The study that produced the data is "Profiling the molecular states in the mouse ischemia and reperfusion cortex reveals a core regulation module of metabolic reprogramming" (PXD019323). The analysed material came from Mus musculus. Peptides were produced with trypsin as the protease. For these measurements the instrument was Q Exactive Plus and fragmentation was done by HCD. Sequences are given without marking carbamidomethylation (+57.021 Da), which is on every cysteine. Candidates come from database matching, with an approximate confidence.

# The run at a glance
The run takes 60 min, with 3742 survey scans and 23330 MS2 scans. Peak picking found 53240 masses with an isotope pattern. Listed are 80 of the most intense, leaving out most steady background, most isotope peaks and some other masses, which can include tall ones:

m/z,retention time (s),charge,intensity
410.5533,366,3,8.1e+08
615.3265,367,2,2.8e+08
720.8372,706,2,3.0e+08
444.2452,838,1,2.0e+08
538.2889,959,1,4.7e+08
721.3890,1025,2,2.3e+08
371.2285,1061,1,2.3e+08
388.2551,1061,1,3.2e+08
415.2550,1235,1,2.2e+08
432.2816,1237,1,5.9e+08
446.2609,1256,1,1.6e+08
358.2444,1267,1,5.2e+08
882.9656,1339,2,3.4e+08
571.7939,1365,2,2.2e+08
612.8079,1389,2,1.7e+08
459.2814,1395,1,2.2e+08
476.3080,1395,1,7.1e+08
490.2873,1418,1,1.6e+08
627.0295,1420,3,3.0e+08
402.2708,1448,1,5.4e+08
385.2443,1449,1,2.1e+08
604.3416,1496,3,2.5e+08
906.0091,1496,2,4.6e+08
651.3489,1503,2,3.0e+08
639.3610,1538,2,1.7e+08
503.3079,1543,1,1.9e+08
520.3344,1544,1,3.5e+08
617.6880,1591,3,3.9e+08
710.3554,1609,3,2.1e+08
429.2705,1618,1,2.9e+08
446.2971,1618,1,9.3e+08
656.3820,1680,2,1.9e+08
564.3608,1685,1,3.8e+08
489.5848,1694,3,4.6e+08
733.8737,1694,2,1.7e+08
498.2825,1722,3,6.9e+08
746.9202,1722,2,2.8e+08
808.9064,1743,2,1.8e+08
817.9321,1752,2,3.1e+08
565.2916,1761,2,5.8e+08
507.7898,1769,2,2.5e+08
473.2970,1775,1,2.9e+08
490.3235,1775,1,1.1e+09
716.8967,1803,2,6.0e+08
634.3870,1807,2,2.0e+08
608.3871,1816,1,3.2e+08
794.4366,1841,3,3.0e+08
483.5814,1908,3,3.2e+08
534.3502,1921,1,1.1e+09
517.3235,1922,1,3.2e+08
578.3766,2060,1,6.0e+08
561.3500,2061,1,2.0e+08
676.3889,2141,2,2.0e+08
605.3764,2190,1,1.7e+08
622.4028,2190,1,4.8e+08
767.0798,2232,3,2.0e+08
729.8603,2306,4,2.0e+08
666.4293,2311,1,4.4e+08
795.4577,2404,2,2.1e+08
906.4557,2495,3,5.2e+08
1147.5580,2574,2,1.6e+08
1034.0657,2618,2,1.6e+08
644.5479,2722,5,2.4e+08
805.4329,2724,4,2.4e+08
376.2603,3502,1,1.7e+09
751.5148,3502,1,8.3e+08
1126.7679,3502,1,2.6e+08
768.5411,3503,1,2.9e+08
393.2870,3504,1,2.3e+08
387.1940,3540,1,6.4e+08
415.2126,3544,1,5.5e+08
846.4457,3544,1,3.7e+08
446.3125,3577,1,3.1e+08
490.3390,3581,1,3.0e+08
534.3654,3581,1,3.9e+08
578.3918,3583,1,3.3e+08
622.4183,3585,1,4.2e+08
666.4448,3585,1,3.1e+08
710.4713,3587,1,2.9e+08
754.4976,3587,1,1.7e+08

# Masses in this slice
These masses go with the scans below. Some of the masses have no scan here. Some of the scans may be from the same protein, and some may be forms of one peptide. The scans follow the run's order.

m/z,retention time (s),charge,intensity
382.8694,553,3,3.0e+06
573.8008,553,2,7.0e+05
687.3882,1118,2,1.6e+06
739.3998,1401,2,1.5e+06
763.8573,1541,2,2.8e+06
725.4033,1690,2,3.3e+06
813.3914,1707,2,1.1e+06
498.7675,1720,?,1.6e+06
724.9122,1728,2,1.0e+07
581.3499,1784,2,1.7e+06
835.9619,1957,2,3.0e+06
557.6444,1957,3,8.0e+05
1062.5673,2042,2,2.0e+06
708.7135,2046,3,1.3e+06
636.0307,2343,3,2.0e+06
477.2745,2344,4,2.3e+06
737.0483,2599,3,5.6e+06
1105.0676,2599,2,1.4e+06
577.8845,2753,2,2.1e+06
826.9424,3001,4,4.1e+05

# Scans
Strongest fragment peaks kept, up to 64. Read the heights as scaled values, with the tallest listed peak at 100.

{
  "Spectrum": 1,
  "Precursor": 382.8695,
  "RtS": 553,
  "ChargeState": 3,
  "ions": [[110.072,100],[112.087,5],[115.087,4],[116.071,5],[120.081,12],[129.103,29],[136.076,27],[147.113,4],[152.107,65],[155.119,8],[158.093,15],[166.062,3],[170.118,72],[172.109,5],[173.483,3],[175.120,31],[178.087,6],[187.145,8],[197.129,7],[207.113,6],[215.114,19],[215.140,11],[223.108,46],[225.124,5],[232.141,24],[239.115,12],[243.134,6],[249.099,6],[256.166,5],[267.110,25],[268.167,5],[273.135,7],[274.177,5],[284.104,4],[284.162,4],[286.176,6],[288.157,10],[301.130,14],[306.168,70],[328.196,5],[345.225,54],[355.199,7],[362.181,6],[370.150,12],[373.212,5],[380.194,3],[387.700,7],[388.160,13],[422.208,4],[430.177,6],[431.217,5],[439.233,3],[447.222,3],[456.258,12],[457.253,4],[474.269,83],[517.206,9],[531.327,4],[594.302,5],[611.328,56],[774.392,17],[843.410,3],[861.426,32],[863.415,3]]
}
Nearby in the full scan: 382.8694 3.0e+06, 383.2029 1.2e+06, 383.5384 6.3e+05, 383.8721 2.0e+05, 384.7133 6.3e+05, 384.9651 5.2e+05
Interpretation: AK[+86.0368]SYHEIGR
Confidence: 90%
Marked peaks: 110.072: imm. H | 112.087: imm. R-17 | 136.076: imm. Y | 158.093: y1-17 | 175.120: y1 | 215.114: y2-17 | 215.140: EI-28 internal | 225.124: EI-18 internal | 232.141: y2 | 239.115: HE-28 internal | 243.134: EI internal | 249.099: HE-18 internal | 267.110: HE internal | 268.167: b2-18 | 273.135: YH-28 internal | 286.176: b2 | 301.130: YH internal | 306.168: y5(2+) | 328.196: y3-17 | 345.225: y3 | 355.199: b3-18 | 362.181: HEI-18 internal | 370.150: SYH-18 internal | 373.212: b3 | 380.194: HEI internal | 387.700: y6(2+) | 388.160: SYH internal | 422.208: y7-18(2+) | 430.177: YHE internal | 431.217: y7(2+) | 456.258: y4-18 | 474.269: y4 | 517.206: SYHE internal | 594.302: y5-17 | 611.328: y5 | 774.392: y6 | 843.410: y7-18 | 861.426: y7

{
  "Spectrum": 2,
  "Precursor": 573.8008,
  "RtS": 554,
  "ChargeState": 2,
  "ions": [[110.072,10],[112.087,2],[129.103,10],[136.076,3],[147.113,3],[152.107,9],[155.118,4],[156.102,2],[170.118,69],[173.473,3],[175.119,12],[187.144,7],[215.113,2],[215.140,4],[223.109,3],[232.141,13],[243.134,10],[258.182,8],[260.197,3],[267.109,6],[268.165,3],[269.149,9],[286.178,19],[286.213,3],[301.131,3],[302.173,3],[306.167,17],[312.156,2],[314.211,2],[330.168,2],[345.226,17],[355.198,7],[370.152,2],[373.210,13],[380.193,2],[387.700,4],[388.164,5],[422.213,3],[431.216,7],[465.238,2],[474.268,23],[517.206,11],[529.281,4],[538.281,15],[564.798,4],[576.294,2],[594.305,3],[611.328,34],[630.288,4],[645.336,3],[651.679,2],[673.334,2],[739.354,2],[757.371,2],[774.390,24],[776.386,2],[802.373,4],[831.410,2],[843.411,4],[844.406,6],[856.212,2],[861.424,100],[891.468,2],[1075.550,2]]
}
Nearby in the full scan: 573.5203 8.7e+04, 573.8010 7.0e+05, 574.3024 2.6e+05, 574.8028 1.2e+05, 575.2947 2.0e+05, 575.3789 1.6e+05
Same neutral mass as scan 1, in a different charge state and at about the same time. Shared peaks include that scan's y3, y4, y5, y5(2+), y6, y6(2+), y7 and y7(2+).
Interpretation: AK[+86.0368]SYHEIGR
Confidence: 90%
Marked peaks: 110.072: imm. H | 112.087: imm. R-17 | 136.076: imm. Y | 175.119: y1 | 215.113: y2-17 | 215.140: EI-28 internal | 232.141: y2 | 243.134: EI internal | 258.182: a2 | 267.109: HE internal | 268.165: b2-18 | 269.149: b2-17 | 286.178: b2 | 301.131: YH internal | 302.173: K[+86.0368]S internal | 306.167: y5(2+) | 345.226: y3 | 355.198: b3-18 | 370.152: SYH-18 internal | 373.210: b3 | 380.193: HEI internal | 387.700: y6(2+) | 388.164: SYH internal | 422.213: y7-18(2+) | 431.216: y7(2+) | 465.238: K[+86.0368]SY internal | 474.268: y4 | 517.206: SYHE internal | 529.281: y8-18(2+) | 538.281: y8(2+) | 564.798: p-18(2+) | 594.305: y5-17 | 611.328: y5 | 645.336: a5 | 673.334: b5 | 757.371: y6-17 | 774.390: y6 | 802.373: b6 | 843.411: y7-18 | 844.406: y7-17 | 861.424: y7 | 1075.550: y8

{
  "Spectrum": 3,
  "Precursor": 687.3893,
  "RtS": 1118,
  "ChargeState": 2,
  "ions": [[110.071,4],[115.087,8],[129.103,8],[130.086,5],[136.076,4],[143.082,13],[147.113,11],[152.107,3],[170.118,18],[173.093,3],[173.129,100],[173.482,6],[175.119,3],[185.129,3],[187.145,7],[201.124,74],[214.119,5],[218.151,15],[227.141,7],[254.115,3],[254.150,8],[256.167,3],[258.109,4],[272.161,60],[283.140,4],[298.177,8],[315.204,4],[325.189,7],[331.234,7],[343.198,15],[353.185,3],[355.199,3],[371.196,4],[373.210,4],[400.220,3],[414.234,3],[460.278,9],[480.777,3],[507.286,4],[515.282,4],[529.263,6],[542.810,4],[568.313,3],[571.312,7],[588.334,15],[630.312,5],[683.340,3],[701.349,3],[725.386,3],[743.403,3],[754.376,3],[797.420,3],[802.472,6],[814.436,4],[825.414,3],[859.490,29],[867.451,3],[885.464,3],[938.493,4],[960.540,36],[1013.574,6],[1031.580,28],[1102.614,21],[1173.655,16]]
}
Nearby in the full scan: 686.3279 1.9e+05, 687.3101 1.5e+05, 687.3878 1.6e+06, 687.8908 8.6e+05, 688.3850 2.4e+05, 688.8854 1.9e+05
Interpretation: SLAAATGK[+86.0368]QELAK
Confidence: 90%
Marked peaks: 115.087: AA-28 internal | 129.103: y1-18 | 130.086: y1-17 | 143.082: AA internal | 147.113: y1 | 173.093: AT internal | 173.129: a2 | 185.129: LA internal | 201.124: b2 | 214.119: AAA internal | 218.151: y2 | 254.150: b3-18 | 256.167: LAA internal | 258.109: QE internal | 272.161: b3 | 315.204: a4 | 325.189: b4-18 | 331.234: y3 | 343.198: b4 | 353.185: QEL-18 internal | 355.199: TGK[+86.0368]-18 internal | 371.196: QEL internal | 373.210: TGK[+86.0368] internal | 400.220: GK[+86.0368]Q internal | 414.234: b5 | 460.278: y4 | 480.777: y8(2+) | 507.286: y9-18(2+) | 515.282: b6 | 529.263: GK[+86.0368]QE internal | 542.810: y10-18(2+) | 571.312: y5-17 | 588.334: y5 | 802.472: y6 | 859.490: y7 | 960.540: y8 | 1013.574: y9-18 | 1031.580: y9 | 1102.614: y10 | 1173.655: y11

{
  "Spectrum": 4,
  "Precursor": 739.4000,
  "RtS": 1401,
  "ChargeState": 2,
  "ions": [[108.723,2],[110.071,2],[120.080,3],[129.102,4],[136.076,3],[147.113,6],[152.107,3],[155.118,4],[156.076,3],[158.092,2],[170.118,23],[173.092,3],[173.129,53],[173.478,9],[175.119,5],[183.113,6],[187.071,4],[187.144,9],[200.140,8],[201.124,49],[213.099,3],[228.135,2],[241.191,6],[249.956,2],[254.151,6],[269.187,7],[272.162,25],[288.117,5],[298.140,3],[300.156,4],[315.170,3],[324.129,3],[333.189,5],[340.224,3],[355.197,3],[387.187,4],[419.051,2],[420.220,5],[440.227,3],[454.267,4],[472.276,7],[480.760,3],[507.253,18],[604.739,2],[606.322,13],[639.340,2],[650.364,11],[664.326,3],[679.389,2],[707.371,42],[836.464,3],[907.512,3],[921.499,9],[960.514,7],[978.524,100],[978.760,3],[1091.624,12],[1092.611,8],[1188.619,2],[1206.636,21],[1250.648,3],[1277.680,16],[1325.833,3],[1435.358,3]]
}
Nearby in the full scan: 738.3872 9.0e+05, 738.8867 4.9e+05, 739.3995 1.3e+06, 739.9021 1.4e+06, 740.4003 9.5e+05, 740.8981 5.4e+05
Interpretation: SLADIGK[+86.0368]TVSSASR
Confidence: 90%
Marked peaks: 158.092: y1-17 | 173.129: a2 | 175.119: y1 | 183.113: b2-18 | 187.071: AD internal | 201.124: b2 | 254.151: b3-18 | 272.162: b3 | 300.156: LAD internal | 333.189: y3 | 387.187: b4 | 420.220: y4 | 472.276: GK[+86.0368]TV internal | 480.760: y9-18(2+) | 507.253: y5 | 606.322: y6 | 639.340: y12(2+) | 707.371: y7 | 921.499: y8 | 960.514: y9-18 | 978.524: y9 | 1188.619: y11-18 | 1206.636: y11 | 1277.680: y12

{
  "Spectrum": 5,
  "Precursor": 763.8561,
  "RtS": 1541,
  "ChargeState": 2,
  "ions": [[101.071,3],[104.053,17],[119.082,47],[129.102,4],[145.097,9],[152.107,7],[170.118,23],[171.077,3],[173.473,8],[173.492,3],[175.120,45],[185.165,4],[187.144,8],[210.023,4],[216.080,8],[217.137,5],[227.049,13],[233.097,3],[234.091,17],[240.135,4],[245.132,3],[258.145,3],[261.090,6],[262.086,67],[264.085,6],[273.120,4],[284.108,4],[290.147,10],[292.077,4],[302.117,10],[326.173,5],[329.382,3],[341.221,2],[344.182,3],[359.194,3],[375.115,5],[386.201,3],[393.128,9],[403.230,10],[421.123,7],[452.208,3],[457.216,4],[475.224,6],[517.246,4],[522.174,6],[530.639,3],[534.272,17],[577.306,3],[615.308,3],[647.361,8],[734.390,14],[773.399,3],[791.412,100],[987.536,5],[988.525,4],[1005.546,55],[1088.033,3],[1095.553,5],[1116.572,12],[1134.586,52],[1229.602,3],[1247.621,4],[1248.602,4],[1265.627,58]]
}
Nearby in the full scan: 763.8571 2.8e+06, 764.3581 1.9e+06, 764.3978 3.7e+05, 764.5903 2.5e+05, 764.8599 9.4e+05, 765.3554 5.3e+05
Interpretation: TCMEK[+86.0368]GSIMLDR
Confidence: 90%
Marked peaks: 104.053: imm. M | 175.120: y1 | 217.137: IM-28 internal | 233.097: ME-28 internal | 234.091: a2 | 240.135: GSI-18 internal | 245.132: IM internal | 258.145: GSI internal | 261.090: ME internal | 262.086: b2 | 264.085: CM-28 internal | 273.120: y2-17 | 290.147: y2 | 292.077: CM internal | 326.173: EK[+86.0368]-18 internal | 344.182: EK[+86.0368] internal | 359.194: K[+86.0368]GS internal | 375.115: b3-18 | 386.201: y3-17 | 393.128: b3 | 403.230: y3 | 421.123: CME internal | 457.216: MEK[+86.0368]-18 internal | 475.224: MEK[+86.0368] internal | 517.246: y4-17 | 522.174: b4 | 534.272: y4 | 647.361: y5 | 734.390: y6 | 773.399: y7-18 | 791.412: y7 | 987.536: y8-18 | 988.525: y8-17 | 1005.546: y8 | 1116.572: y9-18 | 1134.586: y9 | 1247.621: y10-18 | 1248.602: y10-17 | 1265.627: y10

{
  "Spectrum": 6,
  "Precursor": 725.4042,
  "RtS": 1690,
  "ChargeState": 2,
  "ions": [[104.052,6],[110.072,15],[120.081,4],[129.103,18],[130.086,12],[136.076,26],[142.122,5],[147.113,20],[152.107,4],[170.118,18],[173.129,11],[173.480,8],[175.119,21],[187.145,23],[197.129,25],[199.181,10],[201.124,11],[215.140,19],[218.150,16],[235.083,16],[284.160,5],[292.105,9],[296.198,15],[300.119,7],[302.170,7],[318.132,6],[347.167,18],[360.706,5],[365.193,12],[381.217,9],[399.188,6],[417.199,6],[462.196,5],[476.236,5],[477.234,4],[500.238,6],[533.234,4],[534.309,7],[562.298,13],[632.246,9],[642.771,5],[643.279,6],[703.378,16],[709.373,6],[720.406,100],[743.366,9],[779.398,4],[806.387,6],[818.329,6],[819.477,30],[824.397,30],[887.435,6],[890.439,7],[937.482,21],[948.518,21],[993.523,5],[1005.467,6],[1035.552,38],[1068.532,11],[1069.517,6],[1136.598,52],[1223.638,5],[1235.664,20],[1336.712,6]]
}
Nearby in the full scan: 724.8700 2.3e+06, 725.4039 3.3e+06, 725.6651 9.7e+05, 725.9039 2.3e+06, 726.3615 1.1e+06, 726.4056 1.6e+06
Interpretation: ITVTSEVPFSK[+86.0368]R
Confidence: 90%
Marked peaks: 120.081: imm. F | 173.129: TV-28 internal | 175.119: y1 | 187.145: a2 | 197.129: b2-18 | 201.124: TV internal | 215.140: b2 | 284.160: SK[+86.0368]-18 internal | 296.198: b3-18 | 300.119: TSE-18 internal | 302.170: SK[+86.0368] internal | 318.132: TSE internal | 417.199: VTSE internal | 703.378: y5-17 | 720.406: y5 | 819.477: y6 | 948.518: y7 | 1035.552: y8 | 1136.598: y9 | 1235.664: y10 | 1336.712: y11

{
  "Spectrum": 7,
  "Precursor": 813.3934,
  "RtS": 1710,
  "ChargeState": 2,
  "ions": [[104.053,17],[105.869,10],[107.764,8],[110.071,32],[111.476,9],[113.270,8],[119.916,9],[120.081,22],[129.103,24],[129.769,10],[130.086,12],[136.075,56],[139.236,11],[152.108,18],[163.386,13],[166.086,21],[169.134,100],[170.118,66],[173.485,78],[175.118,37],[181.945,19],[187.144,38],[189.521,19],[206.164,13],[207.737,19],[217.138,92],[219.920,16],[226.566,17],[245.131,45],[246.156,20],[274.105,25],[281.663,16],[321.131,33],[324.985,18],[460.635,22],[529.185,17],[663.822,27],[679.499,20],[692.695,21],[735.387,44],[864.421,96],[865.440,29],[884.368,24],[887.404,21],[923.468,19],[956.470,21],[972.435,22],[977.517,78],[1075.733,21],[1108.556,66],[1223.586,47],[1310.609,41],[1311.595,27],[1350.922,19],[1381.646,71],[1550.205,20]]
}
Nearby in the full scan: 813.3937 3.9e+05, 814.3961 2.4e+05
Interpretation: LMASDMIESCVK[+86.0368]R
Confidence: 90%
Marked peaks: 104.053: imm. M | 175.118: y1 | 217.138: a2 | 245.131: b2 | 274.105: ASD internal | 735.387: y5 | 864.421: y6 | 977.517: y7 | 1108.556: y8 | 1223.586: y9 | 1310.609: y10 | 1381.646: y11

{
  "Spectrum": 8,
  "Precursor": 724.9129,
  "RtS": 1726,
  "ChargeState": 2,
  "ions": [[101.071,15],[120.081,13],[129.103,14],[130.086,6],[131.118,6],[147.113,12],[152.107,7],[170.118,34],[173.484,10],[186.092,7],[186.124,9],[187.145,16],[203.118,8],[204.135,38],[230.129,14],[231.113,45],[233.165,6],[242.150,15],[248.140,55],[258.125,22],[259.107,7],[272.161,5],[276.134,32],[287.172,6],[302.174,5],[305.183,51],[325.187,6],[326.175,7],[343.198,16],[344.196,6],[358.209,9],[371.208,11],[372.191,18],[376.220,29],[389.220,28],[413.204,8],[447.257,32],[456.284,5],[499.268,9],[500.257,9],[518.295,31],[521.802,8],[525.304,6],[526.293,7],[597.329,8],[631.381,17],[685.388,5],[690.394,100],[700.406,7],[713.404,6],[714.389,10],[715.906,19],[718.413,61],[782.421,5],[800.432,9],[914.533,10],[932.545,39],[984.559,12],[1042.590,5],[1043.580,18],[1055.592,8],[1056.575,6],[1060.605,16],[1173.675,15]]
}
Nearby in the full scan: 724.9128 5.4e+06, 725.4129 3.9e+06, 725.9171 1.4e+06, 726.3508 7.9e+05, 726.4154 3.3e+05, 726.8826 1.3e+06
Interpretation: QFLQK[+86.0368]SLAAATGK
Confidence: 90%
Marked peaks: 101.071: a1 | 120.081: imm. F | 129.103: y1-18 | 130.086: y1-17 | 147.113: y1 | 186.124: y2-18 | 204.135: y2 | 242.150: LQ internal | 248.140: a2 | 258.125: b2-18 | 259.107: b2-17 | 272.161: SLA internal | 276.134: b2 | 287.172: y3-18 | 302.174: K[+86.0368]S internal | 305.183: y3 | 343.198: QK[+86.0368] internal | 358.209: y4-18 | 371.208: b3-18 | 372.191: b3-17 | 376.220: y4 | 389.220: b3 | 447.257: y5 | 456.284: LQK[+86.0368] internal | 499.268: b4-18 | 518.295: y6 | 521.802: y10-18(2+) | 631.381: y7 | 700.406: y8-18 | 713.404: b5-18 | 714.389: b5-17 | 715.906: p-18(2+) | 718.413: y8 | 800.432: b6-18 | 914.533: y9-18 | 932.545: y9 | 984.559: b8-18 | 1042.590: y10-18 | 1043.580: y10-17 | 1055.592: b9-18 | 1056.575: b9-17 | 1060.605: y10

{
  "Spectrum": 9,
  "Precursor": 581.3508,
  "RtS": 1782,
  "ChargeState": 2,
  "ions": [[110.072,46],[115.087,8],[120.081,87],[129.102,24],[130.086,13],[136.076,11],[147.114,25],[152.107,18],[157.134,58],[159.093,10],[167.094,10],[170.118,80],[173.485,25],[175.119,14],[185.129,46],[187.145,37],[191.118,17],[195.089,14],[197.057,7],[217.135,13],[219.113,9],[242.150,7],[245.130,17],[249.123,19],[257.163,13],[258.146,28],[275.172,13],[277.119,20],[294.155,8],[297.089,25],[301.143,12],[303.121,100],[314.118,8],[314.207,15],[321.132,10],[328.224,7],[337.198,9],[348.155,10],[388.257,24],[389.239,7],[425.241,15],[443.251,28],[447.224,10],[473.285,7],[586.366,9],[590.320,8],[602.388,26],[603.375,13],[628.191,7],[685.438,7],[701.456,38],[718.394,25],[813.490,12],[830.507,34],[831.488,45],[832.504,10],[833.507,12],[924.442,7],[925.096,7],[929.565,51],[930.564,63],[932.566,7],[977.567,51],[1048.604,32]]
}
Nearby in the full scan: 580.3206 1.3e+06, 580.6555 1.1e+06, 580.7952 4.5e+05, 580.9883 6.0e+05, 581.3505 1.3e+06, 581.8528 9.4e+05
Interpretation: IAFEVK[+86.0368]LQK
Confidence: 90%
Marked peaks: 120.081: imm. F | 129.102: y1-18 | 130.086: y1-17 | 147.114: y1 | 157.134: a2 | 185.129: b2 | 257.163: y2-18 | 258.146: y2-17 | 275.172: y2 | 348.155: AFE internal | 388.257: y3 | 425.241: EVK[+86.0368]-18 internal | 443.251: EVK[+86.0368] internal | 447.224: AFEV internal | 590.320: FEVK[+86.0368] internal | 602.388: y4 | 701.456: y5 | 830.507: y6 | 977.567: y7 | 1048.604: y8

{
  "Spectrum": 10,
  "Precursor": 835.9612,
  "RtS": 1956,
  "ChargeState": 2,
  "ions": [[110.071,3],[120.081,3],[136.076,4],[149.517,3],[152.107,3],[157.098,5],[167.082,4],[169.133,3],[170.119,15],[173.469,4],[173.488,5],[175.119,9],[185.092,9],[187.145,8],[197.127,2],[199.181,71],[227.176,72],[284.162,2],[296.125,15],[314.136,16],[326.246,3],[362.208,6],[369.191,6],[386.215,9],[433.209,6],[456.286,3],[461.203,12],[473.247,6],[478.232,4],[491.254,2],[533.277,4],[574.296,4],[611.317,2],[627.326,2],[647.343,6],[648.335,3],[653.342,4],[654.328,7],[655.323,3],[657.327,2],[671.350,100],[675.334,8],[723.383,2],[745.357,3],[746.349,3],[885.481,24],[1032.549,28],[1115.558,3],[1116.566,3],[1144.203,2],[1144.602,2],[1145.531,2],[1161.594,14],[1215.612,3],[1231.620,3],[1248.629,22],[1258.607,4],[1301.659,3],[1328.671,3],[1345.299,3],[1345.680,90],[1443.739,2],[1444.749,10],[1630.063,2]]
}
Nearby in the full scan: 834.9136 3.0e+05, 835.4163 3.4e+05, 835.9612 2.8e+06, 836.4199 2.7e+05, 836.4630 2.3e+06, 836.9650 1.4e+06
Interpretation: LIVPSEFK[+86.0368]PTSPNR
Confidence: 90%
Marked peaks: 120.081: imm. F | 157.098: PS-28 internal | 167.082: PS-18 internal | 169.133: VP-28 internal | 175.119: y1 | 185.092: PS internal | 197.127: VP internal | 199.181: a2 | 227.176: b2 | 284.162: VPS internal | 296.125: PSE-18 internal | 314.136: PSE internal | 326.246: b3 | 362.208: FK[+86.0368] internal | 369.191: y3-17 | 386.215: y3 | 461.203: PSEF internal | 473.247: y4 | 491.254: EFK[+86.0368] internal | 574.296: y5 | 653.342: y6-18 | 654.328: y6-17 | 671.350: y6 | 675.334: PSEFK[+86.0368] internal | 885.481: y7 | 1032.549: y8 | 1161.594: y9 | 1248.629: y10 | 1345.680: y11 | 1444.749: y12

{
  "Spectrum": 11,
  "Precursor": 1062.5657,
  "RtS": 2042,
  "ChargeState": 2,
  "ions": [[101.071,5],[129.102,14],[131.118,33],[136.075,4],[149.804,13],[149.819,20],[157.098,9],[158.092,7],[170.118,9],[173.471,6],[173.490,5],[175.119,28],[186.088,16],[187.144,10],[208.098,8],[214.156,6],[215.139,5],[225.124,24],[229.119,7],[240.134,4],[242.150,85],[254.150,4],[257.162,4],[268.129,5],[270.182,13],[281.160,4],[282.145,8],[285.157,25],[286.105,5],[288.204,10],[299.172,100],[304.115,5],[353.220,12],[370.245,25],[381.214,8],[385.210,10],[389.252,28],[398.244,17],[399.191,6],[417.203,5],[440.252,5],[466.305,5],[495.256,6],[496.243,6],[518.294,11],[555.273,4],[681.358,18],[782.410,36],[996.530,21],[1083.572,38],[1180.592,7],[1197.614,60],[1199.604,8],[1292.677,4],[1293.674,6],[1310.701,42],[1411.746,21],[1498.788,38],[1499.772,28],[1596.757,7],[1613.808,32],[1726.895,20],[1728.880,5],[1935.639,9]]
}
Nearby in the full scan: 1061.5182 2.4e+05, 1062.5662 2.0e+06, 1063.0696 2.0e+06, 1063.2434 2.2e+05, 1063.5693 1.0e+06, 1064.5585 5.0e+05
Interpretation: LQGVLDSTLNSK[+86.0368]TYETIR
Confidence: 90%
Marked peaks: 101.071: imm. Q | 129.102: GV-28 internal | 136.075: imm. Y | 157.098: GV internal | 158.092: y1-17 | 175.119: y1 | 186.088: QG internal | 187.144: TL-28 internal | 214.156: a2 | 215.139: TL internal | 225.124: b2-17 | 229.119: LD internal | 242.150: b2 | 270.182: GVL internal | 281.160: b3-18 | 282.145: b3-17 | 285.157: QGV internal | 286.105: DST-18 internal | 288.204: y2 | 299.172: b3 | 304.115: DST internal | 370.245: a4 | 381.214: b4-17 | 385.210: GVLD internal | 389.252: y3 | 398.244: b4 | 518.294: y4 | 681.358: y5 | 782.410: y6 | 996.530: y7 | 1083.572: y8 | 1180.592: y9-17 | 1197.614: y9 | 1292.677: y10-18 | 1293.674: y10-17 | 1310.701: y10 | 1411.746: y11 | 1498.788: y12 | 1613.808: y13 | 1726.895: y14

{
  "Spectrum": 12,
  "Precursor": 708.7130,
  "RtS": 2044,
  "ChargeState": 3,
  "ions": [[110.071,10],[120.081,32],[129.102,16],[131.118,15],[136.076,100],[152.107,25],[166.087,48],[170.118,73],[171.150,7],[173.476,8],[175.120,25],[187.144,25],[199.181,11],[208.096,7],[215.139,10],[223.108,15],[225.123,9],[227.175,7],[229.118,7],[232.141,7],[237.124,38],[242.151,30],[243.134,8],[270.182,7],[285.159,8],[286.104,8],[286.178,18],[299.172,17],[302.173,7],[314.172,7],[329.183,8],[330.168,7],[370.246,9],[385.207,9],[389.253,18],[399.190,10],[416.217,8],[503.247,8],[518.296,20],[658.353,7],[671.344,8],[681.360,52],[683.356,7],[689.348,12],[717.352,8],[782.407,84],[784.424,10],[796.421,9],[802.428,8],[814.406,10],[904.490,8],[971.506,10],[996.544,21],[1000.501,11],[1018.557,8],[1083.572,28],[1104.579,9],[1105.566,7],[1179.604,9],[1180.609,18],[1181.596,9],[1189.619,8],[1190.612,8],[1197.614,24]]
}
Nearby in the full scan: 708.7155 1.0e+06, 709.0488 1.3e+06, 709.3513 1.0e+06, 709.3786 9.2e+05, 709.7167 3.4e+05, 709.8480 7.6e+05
The same neutral mass as scan 11, in a different charge state and at about the same time. Shared peaks include that scan's y1, y3, y4, y5, y6, y7, y8 and y9.
Interpretation: LQGVLDSTLNSK[+86.0368]TYETIR
Confidence: 90%
Marked peaks: 136.076: imm. Y | 175.120: y1 | 187.144: TL-28 internal | 215.139: TL internal | 225.123: b2-17 | 229.118: LD internal | 242.151: b2 | 270.182: GVL internal | 285.159: QGV internal | 299.172: b3 | 302.173: SK[+86.0368] internal | 329.183: TLN internal | 385.207: GVLD internal | 389.253: y3 | 416.217: NSK[+86.0368] internal | 518.296: y4 | 681.360: y5 | 782.407: y6 | 796.421: b8-18 | 996.544: y7 | 1083.572: y8 | 1179.604: y9-18 | 1197.614: y9

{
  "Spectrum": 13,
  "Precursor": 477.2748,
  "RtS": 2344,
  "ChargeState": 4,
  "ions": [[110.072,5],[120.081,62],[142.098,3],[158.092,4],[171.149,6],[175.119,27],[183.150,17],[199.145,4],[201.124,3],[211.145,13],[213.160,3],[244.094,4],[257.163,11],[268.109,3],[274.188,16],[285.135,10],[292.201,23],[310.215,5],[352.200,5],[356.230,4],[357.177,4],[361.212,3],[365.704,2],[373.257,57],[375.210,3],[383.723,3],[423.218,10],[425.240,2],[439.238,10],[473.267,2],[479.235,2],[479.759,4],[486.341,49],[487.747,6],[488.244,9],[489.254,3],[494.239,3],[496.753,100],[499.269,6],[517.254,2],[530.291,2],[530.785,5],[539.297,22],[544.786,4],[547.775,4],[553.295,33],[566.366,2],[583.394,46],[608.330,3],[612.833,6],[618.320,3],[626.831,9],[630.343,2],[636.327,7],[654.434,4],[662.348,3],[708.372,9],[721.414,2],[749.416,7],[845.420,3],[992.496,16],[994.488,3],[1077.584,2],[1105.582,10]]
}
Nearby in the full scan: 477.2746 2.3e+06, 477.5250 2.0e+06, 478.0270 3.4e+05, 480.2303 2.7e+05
Interpretation: FHK[+86.0368]HLQDLFAPLVVR
Confidence: 90%
Marked peaks: 110.072: imm. H | 120.081: imm. F | 158.092: y1-17 | 171.149: VV-28 internal | 175.119: y1 | 183.150: PL-28 internal | 199.145: VV internal | 211.145: PL internal | 213.160: LV internal | 244.094: QD internal | 257.163: y2-17 | 274.188: y2 | 285.135: b2 | 292.201: y5(2+) | 310.215: PLV internal | 352.200: HK[+86.0368] internal | 356.230: y3-17 | 357.177: LQD internal | 373.257: y3 | 375.210: b5(2+) | 439.238: b6(2+) | 486.341: y4 | 487.747: b7-18(2+) | 488.244: b7-17(2+) | 494.239: HLQD internal | 496.753: b7(2+) | 499.269: b3 | 544.786: b8-17(2+) | 553.295: b8(2+) | 566.366: y5-17 | 583.394: y5 | 608.330: a4 | 618.320: b4-18 | 626.831: b9(2+) | 636.327: b4 | 654.434: y6 | 662.348: b10(2+) | 721.414: a5 | 749.416: b5 | 992.496: b7 | 1077.584: a8 | 1105.582: b8

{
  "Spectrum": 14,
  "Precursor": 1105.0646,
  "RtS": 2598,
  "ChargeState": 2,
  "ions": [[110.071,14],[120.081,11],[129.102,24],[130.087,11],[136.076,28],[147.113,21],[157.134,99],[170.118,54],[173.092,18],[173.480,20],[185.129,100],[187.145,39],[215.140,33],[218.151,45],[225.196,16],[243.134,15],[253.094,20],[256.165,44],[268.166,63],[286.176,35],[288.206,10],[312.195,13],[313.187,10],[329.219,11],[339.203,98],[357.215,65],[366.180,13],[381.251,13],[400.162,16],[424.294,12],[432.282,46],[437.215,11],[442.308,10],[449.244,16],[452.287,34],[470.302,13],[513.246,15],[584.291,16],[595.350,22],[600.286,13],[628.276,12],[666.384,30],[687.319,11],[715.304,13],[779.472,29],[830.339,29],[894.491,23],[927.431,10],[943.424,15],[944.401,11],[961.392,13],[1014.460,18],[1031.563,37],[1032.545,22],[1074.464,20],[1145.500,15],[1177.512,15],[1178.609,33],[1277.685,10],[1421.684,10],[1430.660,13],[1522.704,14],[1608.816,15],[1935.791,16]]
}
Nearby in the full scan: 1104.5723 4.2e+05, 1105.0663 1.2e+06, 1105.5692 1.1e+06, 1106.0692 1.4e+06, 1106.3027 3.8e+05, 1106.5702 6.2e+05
Interpretation: AIATLMSDEVFHDIAYK[+86.0368]AK
Confidence: 90%
Marked peaks: 110.071: imm. H | 120.081: imm. F | 129.102: y1-18 | 130.087: y1-17 | 136.076: imm. Y | 147.113: y1 | 157.134: a2 | 173.092: AT internal | 185.129: b2 | 187.145: TL-28 internal | 215.140: TL internal | 218.151: y2 | 253.094: HD internal | 256.165: b3 | 286.176: K[+86.0368]A internal | 329.219: a4 | 339.203: b4-18 | 357.215: b4 | 366.180: HDI internal | 400.162: FHD internal | 432.282: y3 | 437.215: HDIA internal | 449.244: AYK[+86.0368] internal | 452.287: b5-18 | 470.302: b5 | 513.246: EVFH internal | 595.350: y4 | 666.384: y5 | 779.472: y6 | 894.491: y7 | 1031.563: y8 | 1178.609: y9 | 1277.685: y10 | 1430.660: b13 | 1608.816: y13

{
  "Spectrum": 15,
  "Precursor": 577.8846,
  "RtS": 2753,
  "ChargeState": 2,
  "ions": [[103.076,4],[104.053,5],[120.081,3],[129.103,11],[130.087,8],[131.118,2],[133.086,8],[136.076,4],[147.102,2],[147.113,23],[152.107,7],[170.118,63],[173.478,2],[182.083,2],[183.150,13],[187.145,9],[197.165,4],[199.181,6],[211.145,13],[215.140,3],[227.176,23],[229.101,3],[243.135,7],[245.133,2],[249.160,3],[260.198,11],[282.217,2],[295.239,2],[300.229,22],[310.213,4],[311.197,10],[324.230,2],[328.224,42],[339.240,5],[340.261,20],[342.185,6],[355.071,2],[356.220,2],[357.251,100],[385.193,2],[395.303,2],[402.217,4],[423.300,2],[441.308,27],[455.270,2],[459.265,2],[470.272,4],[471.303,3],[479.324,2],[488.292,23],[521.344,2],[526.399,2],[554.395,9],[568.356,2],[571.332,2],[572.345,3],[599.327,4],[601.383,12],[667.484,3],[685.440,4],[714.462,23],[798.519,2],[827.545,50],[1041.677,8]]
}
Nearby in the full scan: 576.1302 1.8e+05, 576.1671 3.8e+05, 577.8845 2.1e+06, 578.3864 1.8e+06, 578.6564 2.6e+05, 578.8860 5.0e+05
Interpretation: LK[+86.0368]LLLMPLK
Confidence: 90%
Marked peaks: 104.053: imm. M | 129.103: y1-18 | 130.087: y1-17 | 147.113: y1 | 183.150: PL-28 internal | 199.181: LL-28 internal | 211.145: PL internal | 227.176: LL internal | 229.101: MP internal | 245.133: LM internal | 260.198: y2 | 300.229: a2 | 310.213: b2-18 | 311.197: b2-17 | 328.224: b2 | 339.240: y3-18 | 340.261: LLL internal | 342.185: LMP internal | 357.251: y3 | 423.300: b3-18 | 441.308: b3 | 455.270: LLMP internal | 471.303: LLLM internal | 488.292: y4 | 521.344: y8(2+) | 526.399: a4 | 554.395: b4 | 667.484: b5 | 714.462: y6 | 798.519: b6 | 827.545: y7 | 1041.677: y8

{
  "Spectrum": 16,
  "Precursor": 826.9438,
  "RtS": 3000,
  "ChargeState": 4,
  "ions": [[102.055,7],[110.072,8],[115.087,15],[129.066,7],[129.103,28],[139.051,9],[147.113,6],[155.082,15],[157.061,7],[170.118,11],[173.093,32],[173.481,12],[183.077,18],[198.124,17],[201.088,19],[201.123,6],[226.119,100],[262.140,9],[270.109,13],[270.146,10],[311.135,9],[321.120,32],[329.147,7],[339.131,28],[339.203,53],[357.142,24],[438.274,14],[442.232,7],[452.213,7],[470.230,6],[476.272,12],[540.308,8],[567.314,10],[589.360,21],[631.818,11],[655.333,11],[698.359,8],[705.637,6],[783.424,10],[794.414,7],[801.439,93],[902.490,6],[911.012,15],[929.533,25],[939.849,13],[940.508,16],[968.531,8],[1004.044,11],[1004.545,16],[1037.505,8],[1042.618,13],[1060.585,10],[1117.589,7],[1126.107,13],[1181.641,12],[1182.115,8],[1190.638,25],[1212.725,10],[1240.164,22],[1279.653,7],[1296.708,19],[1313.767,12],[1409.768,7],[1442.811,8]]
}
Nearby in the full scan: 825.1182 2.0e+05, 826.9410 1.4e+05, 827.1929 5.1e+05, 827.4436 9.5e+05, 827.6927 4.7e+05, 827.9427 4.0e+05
Interpretation: EASSLPQLVEMIADHQIETGLLKPDLK[+86.0368]DK
Confidence: 90%
Marked peaks: 102.055: a1 | 110.072: imm. H | 129.103: y1-18 | 147.113: y1 | 173.093: a2 | 183.077: b2-18 | 198.124: PQ-28 internal | 201.088: b2 | 201.123: SL internal | 226.119: PQ internal | 262.140: y2 | 270.109: b3-18 | 339.203: LPQ internal | 357.142: b4-18 | 438.274: PQLV internal | 470.230: b5-18 | 476.272: y3 | 540.308: PDLK[+86.0368] internal | 567.314: PQLVE internal | 589.360: y4 | 655.333: PDLK[+86.0368]D internal | 698.359: PQLVEM internal | 783.424: y6-18 | 801.439: y6 | 902.490: y15-17(2+) | 911.012: y15(2+) | 929.533: y7 | 939.849: y24(3+) | 968.531: y16(2+) | 1004.044: y17(2+) | 1004.545: y17(2+) 13C | 1042.618: y8 | 1060.585: y18(2+) | 1117.589: y19-17(2+) | 1126.107: y19(2+) | 1182.115: y20-17(2+) | 1190.638: y20(2+) | 1212.725: y10 | 1240.164: y21(2+) | 1296.708: y22(2+) | 1313.767: y11 | 1442.811: y12

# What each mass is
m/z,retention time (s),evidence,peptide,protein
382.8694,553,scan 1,AK[+86.0368]SYHEIGR,Slc4a4
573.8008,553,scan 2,AK[+86.0368]SYHEIGR,Slc4a4
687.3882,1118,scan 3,SLAAATGK[+86.0368]QELAK,Sst
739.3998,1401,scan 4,SLADIGK[+86.0368]TVSSASR,Slc4a4
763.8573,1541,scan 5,TCMEK[+86.0368]GSIMLDR,Slc4a4
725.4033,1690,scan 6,ITVTSEVPFSK[+86.0368]R,Rpl22
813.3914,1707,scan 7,LMASDMIESCVK[+86.0368]R,Cadps
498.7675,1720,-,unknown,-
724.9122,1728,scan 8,QFLQK[+86.0368]SLAAATGK,Sst
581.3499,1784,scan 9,IAFEVK[+86.0368]LQK,Cadps
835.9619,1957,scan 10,LIVPSEFK[+86.0368]PTSPNR,Slc4a4
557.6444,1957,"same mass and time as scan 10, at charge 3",LIVPSEFK[+86.0368]PTSPNR,Slc4a4
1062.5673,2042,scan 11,LQGVLDSTLNSK[+86.0368]TYETIR,Cadps
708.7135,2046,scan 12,LQGVLDSTLNSK[+86.0368]TYETIR,Cadps
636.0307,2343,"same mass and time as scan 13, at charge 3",FHK[+86.0368]HLQDLFAPLVVR,Cadps
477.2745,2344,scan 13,FHK[+86.0368]HLQDLFAPLVVR,Cadps
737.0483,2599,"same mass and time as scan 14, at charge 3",AIATLMSDEVFHDIAYK[+86.0368]AK,Slc4a4
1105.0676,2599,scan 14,AIATLMSDEVFHDIAYK[+86.0368]AK,Slc4a4
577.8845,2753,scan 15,LK[+86.0368]LLLMPLK,Slc4a4
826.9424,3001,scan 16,EASSLPQLVEMIADHQIETGLLKPDLK[+86.0368]DK,Slc4a4

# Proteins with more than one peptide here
- Scans 1, 2, 4, 5, 10, 14, 15 and 16: 7 peptides of Electrogenic sodium bicarbonate cotransporter 1 (Slc4a4, O88343). These scans cover residues 163-203, 223-236, 334-361, 753-766 and 926-934 of its 1079 residues.
- Scans 3 and 8: 2 peptides of Somatostatin (Sst, P60041). These scans cover residues 33-50 of its 116 residues.
- Scans 7, 9, 11, 12 and 13: 4 peptides of Calcium-dependent secretion activator 1 (Cadps, Q80TJ1). These scans cover residues 971-985, 1100-1112, 1115-1123 and 1304-1321 of its 1355 residues.